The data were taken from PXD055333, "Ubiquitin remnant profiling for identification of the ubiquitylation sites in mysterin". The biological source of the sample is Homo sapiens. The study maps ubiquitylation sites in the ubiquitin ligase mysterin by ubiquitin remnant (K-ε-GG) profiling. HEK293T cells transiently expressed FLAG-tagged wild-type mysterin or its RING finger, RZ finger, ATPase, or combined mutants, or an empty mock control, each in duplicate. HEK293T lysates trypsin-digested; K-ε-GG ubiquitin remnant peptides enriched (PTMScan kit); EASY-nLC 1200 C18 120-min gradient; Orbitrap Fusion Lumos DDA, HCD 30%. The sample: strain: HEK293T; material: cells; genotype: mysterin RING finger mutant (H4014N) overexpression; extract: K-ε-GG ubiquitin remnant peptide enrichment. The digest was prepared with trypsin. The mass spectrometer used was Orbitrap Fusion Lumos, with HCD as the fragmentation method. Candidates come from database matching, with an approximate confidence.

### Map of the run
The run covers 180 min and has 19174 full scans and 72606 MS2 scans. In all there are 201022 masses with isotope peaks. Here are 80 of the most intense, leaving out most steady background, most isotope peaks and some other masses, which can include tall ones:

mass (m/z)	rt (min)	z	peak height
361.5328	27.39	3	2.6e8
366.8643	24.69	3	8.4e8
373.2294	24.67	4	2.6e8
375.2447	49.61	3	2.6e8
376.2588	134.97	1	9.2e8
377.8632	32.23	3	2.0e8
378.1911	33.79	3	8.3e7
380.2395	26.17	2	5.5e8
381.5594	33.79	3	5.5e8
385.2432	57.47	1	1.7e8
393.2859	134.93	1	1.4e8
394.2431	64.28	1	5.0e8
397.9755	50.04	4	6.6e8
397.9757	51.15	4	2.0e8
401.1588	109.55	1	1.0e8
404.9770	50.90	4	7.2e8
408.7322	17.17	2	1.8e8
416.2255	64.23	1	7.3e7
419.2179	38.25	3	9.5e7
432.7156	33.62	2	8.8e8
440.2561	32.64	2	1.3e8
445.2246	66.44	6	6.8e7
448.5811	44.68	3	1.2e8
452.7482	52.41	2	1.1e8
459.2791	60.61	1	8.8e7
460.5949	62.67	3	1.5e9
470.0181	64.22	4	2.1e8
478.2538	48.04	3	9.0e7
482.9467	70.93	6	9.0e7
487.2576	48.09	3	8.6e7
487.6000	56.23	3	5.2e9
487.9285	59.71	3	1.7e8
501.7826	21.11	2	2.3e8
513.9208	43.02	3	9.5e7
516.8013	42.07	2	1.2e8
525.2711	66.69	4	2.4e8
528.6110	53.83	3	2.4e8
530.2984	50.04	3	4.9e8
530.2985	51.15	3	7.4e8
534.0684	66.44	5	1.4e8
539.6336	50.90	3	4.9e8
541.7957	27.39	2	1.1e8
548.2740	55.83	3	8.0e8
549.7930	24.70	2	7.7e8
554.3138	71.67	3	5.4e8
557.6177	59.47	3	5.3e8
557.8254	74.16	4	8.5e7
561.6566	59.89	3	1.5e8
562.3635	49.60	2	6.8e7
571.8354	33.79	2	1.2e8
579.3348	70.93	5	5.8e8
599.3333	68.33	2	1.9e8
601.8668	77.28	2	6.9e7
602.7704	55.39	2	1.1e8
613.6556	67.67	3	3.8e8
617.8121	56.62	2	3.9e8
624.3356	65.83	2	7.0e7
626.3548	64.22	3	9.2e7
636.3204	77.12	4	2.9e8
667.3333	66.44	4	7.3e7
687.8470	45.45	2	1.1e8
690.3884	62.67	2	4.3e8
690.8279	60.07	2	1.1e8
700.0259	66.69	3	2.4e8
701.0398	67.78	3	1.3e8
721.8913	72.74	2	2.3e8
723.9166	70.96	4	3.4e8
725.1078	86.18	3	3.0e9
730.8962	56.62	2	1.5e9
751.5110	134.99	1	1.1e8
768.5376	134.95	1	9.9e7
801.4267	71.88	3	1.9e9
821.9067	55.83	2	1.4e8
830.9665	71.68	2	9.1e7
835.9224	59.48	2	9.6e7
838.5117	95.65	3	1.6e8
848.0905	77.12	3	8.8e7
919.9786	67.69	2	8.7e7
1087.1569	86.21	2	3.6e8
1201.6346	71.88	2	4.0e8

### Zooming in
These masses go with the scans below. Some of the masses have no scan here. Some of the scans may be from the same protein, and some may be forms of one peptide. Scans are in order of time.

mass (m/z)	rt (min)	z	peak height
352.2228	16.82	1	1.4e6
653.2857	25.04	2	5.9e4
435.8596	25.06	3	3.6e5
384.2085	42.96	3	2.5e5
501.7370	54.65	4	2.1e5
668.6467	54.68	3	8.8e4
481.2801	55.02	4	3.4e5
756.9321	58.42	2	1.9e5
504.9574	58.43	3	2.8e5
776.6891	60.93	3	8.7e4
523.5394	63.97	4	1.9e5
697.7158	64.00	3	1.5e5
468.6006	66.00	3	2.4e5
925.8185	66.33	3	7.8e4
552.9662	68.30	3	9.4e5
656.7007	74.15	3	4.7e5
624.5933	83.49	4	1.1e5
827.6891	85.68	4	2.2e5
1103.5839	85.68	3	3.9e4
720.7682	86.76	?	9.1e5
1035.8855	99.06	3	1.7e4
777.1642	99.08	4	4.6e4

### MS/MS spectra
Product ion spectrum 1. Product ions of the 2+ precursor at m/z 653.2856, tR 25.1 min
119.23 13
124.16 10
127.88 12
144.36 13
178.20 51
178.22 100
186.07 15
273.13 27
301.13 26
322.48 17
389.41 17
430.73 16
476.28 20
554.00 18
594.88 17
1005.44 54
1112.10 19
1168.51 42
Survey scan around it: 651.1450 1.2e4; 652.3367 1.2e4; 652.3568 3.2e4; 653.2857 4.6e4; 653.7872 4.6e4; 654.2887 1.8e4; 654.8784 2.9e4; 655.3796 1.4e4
Candidates:
- HYC[+57.0215]DSEK[+114.0429]PR | 0.90
Peaks accounted for: {"a_2": 273.13, "b_2": 301.13, "y_7": 1005.44, "y_8": 1168.51}

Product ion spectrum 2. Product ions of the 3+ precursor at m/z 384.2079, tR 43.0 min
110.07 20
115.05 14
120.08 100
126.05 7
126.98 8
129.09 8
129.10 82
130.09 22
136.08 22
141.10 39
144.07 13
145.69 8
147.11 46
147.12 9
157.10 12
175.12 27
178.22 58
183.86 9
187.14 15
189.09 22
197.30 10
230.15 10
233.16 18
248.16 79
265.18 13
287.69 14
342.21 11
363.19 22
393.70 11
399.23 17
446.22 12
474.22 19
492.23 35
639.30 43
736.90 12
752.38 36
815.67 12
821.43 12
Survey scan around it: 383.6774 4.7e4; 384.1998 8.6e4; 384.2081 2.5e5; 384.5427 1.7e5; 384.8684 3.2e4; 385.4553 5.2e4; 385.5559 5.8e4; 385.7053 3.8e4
Candidates:
- VGK[+114.0429]LFEDTK | 0.99
Peaks accounted for: {"F immonium": 120.08, "a_2": 129.10, "y_1-NH3": 130.09, "y_1": 147.11, "b_2": 157.10, "y_2-H2O": 230.15, "y_2": 248.16, "y_3": 363.19, "b_3": 399.23, "y_4": 492.23, "y_5": 639.30, "y_6": 752.38}

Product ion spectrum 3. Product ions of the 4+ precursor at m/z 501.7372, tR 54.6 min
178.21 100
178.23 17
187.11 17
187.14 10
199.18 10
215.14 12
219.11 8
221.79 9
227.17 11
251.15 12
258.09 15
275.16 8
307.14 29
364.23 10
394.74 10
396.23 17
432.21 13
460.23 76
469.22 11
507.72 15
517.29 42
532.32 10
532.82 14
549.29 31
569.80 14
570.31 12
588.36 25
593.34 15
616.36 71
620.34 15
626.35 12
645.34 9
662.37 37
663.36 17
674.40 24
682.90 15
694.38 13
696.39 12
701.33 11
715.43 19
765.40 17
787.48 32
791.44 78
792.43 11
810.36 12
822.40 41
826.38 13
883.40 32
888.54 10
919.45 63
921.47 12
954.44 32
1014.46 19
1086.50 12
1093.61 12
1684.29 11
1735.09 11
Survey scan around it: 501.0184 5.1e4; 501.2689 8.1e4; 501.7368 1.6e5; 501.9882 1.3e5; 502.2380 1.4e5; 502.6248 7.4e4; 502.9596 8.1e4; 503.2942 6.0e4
Candidates:
- MGLGHEQGFGAPC[+57.0215]LK[+114.0429]C[+57.0215]K | 0.90
Peaks accounted for: {"y_2": 307.14, "y_6^2": 460.23, "b_10^2": 507.72, "y_3": 549.29, "y_4-NH3": 645.34, "y_4": 662.37, "b_8": 810.36, "y_5": 822.40, "y_6": 919.45, "b_10": 1014.46}

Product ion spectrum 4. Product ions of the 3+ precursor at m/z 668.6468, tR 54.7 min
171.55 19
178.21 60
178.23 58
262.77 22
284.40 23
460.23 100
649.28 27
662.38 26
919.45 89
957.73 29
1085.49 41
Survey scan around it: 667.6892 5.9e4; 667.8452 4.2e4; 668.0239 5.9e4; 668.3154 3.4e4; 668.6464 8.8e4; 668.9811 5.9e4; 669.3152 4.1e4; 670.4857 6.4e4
Same neutral mass as scan 3, in a different charge state and at about the same time. Recurring here: that scan's y_4, y_6 and y_6^2.
Candidates:
- MGLGHEQGFGAPC[+57.0215]LK[+114.0429]C[+57.0215]K | 0.50
- MGLGHEQGFGAPC[+57.0215]LKC[+57.0215]K[+114.0429] | 0.10
These differ only in where the modification sits.
Fragments explained for the leading candidate: {"y_6^2": 460.23, "y_4": 662.38, "y_6": 919.45, "b_11": 1085.49}

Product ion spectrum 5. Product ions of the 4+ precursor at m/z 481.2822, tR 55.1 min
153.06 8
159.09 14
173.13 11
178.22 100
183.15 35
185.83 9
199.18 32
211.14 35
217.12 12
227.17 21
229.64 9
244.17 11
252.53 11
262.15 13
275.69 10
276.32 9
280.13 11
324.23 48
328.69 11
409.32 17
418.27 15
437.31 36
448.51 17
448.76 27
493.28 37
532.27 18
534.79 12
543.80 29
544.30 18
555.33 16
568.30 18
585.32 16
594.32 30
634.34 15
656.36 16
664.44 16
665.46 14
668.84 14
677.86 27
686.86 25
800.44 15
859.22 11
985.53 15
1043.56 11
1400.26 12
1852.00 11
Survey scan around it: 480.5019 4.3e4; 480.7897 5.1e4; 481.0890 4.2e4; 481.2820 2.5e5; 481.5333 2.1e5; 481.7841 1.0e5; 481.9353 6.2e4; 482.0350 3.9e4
Candidates:
- IPLLIGGATTSK[+114.0429]THTAVK | 0.99
Peaks accounted for: {"a_2": 183.15, "internal LL-CO": 199.18, "b_2": 211.14, "internal LL": 227.17, "b_3": 324.23, "y_6^2": 328.69, "a_4": 409.32, "y_4": 418.27, "b_4": 437.31, "y_8^2": 493.28, "y_9-H2O^2": 534.79, "y_9^2": 543.80, "y_5": 555.33, "y_10-H2O^2": 585.32, "y_10^2": 594.32, "y_6": 656.36, "b_7": 664.44, "y_13-H2O^2": 677.86, "y_13^2": 686.86, "y_8": 985.53}

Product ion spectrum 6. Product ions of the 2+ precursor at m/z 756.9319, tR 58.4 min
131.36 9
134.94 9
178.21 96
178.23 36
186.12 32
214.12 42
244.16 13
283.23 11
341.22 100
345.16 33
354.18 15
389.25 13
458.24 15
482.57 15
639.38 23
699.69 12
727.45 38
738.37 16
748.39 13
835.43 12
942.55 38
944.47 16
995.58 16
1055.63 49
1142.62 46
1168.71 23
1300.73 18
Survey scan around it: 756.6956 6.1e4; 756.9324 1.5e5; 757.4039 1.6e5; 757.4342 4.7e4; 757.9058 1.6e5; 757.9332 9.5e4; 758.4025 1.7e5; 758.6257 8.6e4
Candidates:
- NVMILTNPVAAK[+114.0429]K | 0.85
- NVMILTNPVAAKK[+114.0429] | 0.15
These differ only in where the modification sits.
Fragments explained for the leading candidate: {"a_2": 186.12, "b_2": 214.12, "b_3": 345.16, "y_2": 389.25, "b_4": 458.24, "y_6": 727.45, "y_8": 942.55, "y_9": 1055.63, "y_10": 1168.71}

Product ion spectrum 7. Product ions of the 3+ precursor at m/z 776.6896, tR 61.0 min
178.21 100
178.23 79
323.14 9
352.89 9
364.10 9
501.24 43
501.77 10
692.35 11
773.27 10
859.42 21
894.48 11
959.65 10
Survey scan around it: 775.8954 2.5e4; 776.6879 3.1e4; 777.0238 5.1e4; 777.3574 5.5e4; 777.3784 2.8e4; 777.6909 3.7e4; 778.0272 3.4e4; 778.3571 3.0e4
Candidates:
- LPC[+57.0215]EMDAQGPK[+114.0429]QMNIPGGDR | 0.60
Peaks accounted for: {"y_5": 501.24, "y_12^2": 692.35, "y_8": 859.42}

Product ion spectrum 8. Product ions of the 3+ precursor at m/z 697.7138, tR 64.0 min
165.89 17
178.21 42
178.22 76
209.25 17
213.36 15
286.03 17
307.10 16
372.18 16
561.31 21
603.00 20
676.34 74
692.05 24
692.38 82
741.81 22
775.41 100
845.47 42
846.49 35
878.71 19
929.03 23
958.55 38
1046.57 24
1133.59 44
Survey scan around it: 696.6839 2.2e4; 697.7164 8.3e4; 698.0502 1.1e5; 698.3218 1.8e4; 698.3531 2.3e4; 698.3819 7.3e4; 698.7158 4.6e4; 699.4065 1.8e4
Candidates:
- YAPRPIFISGTIVDK[+114.0429]SGR | 0.90
Peaks accounted for: {"y_4": 561.31, "y_5": 676.34, "precursor-NH3^3": 692.05, "y_6": 775.41, "b_7": 845.47, "b_8": 958.55, "y_9": 1046.57, "y_10": 1133.59}

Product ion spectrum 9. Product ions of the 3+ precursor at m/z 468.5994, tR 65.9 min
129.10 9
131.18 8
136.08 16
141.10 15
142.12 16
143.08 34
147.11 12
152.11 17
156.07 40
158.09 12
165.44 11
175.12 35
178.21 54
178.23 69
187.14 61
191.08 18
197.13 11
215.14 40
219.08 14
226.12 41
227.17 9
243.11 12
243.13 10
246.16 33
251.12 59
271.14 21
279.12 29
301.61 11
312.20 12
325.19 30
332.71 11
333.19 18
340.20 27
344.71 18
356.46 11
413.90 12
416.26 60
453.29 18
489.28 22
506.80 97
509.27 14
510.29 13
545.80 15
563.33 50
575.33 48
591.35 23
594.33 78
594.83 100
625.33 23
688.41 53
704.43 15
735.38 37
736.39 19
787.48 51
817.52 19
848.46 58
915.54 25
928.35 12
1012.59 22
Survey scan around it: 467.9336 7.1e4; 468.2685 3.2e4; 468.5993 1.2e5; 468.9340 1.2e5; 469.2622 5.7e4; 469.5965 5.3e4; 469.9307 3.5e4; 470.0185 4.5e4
Candidates:
- MFLPQVIK[+114.0429]SAR | 0.99
Peaks accounted for: {"y_1-NH3": 158.09, "y_1": 175.12, "y_2": 246.16, "a_2": 251.12, "b_2": 279.12, "internal PQV": 325.19, "y_3": 333.19, "y_5^2": 344.71, "y_8^2": 506.80, "y_9^2": 563.33, "y_4": 575.33, "y_5": 688.41, "y_6": 787.48, "y_7": 915.54, "y_8": 1012.59}

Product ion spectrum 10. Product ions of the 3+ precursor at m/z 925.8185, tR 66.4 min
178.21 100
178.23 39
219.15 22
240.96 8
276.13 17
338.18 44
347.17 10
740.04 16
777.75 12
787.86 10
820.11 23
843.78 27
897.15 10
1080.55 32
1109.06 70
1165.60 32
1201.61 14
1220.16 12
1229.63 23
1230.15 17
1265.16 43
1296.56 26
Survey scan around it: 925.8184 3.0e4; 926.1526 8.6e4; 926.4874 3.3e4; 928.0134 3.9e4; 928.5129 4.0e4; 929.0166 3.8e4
Candidates:
- FVAGALGPTNK[+114.0429]TLSVSPSVERPDYR | 0.90
Peaks accounted for: {"a_2": 219.15, "y_2": 338.18, "y_18^2": 1080.55, "y_19^2": 1109.06, "y_20^2": 1165.60, "y_22^2": 1229.63, "y_23^2": 1265.16}

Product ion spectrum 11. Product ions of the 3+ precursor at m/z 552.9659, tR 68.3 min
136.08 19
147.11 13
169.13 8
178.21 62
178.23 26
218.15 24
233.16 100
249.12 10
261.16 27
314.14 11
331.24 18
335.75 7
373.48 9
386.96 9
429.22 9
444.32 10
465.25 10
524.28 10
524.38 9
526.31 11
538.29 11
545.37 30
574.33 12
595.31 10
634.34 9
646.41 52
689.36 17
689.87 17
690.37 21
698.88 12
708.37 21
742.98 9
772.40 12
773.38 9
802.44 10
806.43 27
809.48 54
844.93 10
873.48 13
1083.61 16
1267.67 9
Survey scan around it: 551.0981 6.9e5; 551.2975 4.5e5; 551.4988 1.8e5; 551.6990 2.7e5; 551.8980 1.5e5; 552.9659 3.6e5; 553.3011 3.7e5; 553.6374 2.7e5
Candidates:
- LFEDTK[+114.0429]YTTLIAK | 0.99
Peaks accounted for: {"Y immonium": 136.08, "y_1": 147.11, "y_2": 218.15, "a_2": 233.16, "b_2": 261.16, "y_3": 331.24, "y_4": 444.32, "y_8^2": 526.31, "y_5": 545.37, "y_10^2": 634.34, "y_6": 646.41, "y_11-H2O^2": 689.87, "y_11-NH3^2": 690.37, "y_11^2": 698.88, "y_12^2": 772.40, "y_7": 809.48, "y_10": 1267.67}

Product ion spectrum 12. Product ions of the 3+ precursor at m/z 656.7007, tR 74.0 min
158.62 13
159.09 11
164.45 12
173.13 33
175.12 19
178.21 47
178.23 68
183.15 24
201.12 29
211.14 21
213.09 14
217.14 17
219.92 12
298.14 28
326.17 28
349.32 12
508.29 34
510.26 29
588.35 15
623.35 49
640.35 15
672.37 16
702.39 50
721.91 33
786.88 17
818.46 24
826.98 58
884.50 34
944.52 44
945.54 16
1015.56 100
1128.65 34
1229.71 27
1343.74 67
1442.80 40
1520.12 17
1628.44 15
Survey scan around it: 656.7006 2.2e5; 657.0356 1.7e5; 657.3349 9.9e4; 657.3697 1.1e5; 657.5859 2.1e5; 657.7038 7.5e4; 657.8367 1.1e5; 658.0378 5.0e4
Candidates:
- LSDPIVNTLAK[+114.0429]NSNLVR | 0.99
Peaks accounted for: {"a_2": 173.13, "y_1": 175.12, "internal PI-CO": 183.15, "b_2": 201.12, "internal PI": 211.14, "internal DP": 213.09, "b_3-H2O": 298.14, "internal DPI": 326.17, "y_8^2": 508.29, "y_5": 588.35, "y_11^2": 672.37, "y_6": 702.39, "y_12^2": 721.91, "y_14-NH3^2": 818.46, "y_14^2": 826.98, "y_7": 944.52, "y_8": 1015.56, "y_9": 1128.65, "y_11": 1343.74, "y_12": 1442.80}

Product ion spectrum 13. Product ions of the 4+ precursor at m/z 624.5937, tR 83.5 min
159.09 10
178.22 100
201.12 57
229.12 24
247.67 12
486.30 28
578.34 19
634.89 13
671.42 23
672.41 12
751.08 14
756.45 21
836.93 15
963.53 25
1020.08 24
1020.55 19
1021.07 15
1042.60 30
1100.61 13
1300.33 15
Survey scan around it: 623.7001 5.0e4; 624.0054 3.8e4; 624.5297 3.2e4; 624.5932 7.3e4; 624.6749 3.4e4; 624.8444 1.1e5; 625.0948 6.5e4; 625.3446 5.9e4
Candidates:
- VEEVLNDWK[+114.0429]LIGNSLGKPLEK | 0.90
Peaks accounted for: {"W immonium": 159.09, "a_2": 201.12, "b_2": 229.12, "y_4": 486.30, "y_11^2": 578.34, "y_12^2": 634.89, "y_6": 671.42, "y_16^2": 963.53, "y_17^2": 1020.08, "y_10": 1042.60}

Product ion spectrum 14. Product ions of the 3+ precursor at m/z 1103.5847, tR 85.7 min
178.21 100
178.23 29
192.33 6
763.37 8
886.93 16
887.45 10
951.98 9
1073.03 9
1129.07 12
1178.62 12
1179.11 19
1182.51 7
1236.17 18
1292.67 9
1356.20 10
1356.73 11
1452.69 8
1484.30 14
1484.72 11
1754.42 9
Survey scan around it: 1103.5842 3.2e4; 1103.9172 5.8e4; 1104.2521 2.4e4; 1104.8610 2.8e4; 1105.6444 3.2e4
Candidates:
- LLDPSAEIIVLK[+114.0429]EPPTIRPNSPYDLC[+57.0215]SR via the M+1 peak | 0.60
Peaks accounted for: {"y_15^2": 886.93, "y_18^2": 1129.07, "y_19^2": 1178.62, "y_19^2 M+1": 1179.11, "y_22^2": 1356.20}

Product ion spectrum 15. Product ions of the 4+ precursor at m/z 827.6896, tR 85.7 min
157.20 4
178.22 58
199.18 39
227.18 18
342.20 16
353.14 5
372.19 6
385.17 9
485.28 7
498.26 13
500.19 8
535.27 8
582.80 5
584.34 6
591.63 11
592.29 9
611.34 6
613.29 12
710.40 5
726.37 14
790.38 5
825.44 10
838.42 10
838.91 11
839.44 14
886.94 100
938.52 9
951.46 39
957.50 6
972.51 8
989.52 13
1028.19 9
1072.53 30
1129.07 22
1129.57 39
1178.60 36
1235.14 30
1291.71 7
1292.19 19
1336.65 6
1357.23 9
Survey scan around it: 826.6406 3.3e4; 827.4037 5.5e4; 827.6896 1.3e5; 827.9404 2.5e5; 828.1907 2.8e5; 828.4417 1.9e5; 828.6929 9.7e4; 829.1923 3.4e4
Candidates:
- LLDPSAEIIVLK[+114.0429]EPPTIRPNSPYDLC[+57.0215]SR | 0.90
Peaks accounted for: {"a_2": 199.18, "b_2": 227.18, "b_3": 342.20, "internal K[+114.0429]E": 372.19, "internal PSAE": 385.17, "internal LK[+114.0429]E": 485.28, "internal PSAEI": 498.26, "y_4": 535.27, "internal VLK[+114.0429]E": 584.34, "y_15^3": 591.63, "internal PSAEII": 611.34, "b_7": 726.37, "y_14^2": 838.42, "y_14^2 M+1": 838.91, "b_8": 839.44, "y_15^2": 886.94, "y_16^2": 951.46, "y_25^3": 989.52, "y_17^2": 1072.53, "y_18^2": 1129.07, "y_18^2 M+1": 1129.57, "y_19^2": 1178.60, "y_20^2": 1235.14, "y_21^2": 1291.71}

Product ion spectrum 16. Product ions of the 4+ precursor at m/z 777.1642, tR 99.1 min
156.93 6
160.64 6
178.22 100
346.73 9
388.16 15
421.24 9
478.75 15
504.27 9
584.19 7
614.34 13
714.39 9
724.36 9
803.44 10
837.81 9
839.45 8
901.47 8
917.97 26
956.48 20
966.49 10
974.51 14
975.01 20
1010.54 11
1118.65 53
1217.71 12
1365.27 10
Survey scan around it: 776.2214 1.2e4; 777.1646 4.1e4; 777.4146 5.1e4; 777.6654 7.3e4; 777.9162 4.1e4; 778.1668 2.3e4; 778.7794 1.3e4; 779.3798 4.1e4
Candidates:
- C[+57.0215]NLLLSSVSIALGNTGC[+57.0215]QVPLFVQIHHK | 0.90
Peaks accounted for: {"b_3": 388.16, "y_3": 421.24, "b_5": 614.34, "y_16^2": 917.97, "b_9-H2O": 956.48, "b_9": 974.51, "y_9": 1118.65, "y_10": 1217.71}

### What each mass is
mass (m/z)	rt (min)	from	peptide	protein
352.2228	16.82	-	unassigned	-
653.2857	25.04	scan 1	HYC[+57.0215]DSEK[+114.0429]PR	TES
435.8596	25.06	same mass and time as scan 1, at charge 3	HYC[+57.0215]DSEK[+114.0429]PR	TES
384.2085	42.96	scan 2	VGK[+114.0429]LFEDTK	TES
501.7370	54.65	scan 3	MGLGHEQGFGAPC[+57.0215]LK[+114.0429]C[+57.0215]K	TES
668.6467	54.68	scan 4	MGLGHEQGFGAPC[+57.0215]LK[+114.0429]C[+57.0215]K (uncertain)	TES, if the peptide is right
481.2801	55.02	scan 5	IPLLIGGATTSK[+114.0429]THTAVK	MTR
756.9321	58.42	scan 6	NVMILTNPVAAK[+114.0429]K (site uncertain)	TES
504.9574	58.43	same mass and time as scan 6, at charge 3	NVMILTNPVAAK[+114.0429]K (site uncertain)	TES
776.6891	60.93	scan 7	LPC[+57.0215]EMDAQGPK[+114.0429]QMNIPGGDR (uncertain)	TES, if the peptide is right
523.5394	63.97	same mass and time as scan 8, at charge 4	YAPRPIFISGTIVDK[+114.0429]SGR	MTR
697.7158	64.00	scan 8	YAPRPIFISGTIVDK[+114.0429]SGR	MTR
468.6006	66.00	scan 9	MFLPQVIK[+114.0429]SAR	MTR
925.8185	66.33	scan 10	FVAGALGPTNK[+114.0429]TLSVSPSVERPDYR	MTR
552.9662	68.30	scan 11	LFEDTK[+114.0429]YTTLIAK	TES
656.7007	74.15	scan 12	LSDPIVNTLAK[+114.0429]NSNLVR	SKP2
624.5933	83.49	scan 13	VEEVLNDWK[+114.0429]LIGNSLGKPLEK	RAB3GAP1
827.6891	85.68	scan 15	LLDPSAEIIVLK[+114.0429]EPPTIRPNSPYDLC[+57.0215]SR	USP28
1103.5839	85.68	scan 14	LLDPSAEIIVLK[+114.0429]EPPTIRPNSPYDLC[+57.0215]SR via the M+1 peak (uncertain)	USP28, if the peptide is right
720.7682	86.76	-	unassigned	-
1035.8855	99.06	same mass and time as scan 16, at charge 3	C[+57.0215]NLLLSSVSIALGNTGC[+57.0215]QVPLFVQIHHK	RAB3GAP1
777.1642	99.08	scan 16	C[+57.0215]NLLLSSVSIALGNTGC[+57.0215]QVPLFVQIHHK	RAB3GAP1

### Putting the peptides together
- Scans 1, 2, 3, 6 and 11: 5 peptides of Testin (TES, Q9UGI8). These scans cover residues 10-26, 63-78, 90-102 and 292-300 of its 421 residues. Scans 4 and 7 may belong here too.
- Scans 5, 8, 9 and 10: 4 peptides of Methionine synthase (MTR, Q99707). These scans cover residues 141-165, 217-234, 728-738 and 854-871 of its 1265 residues.
- Scans 13 and 16: 2 peptides of Rab3 GTPase-activating protein catalytic subunit (RAB3GAP1, Q15042). These scans cover residues 30-50 and 145-172 of its 981 residues.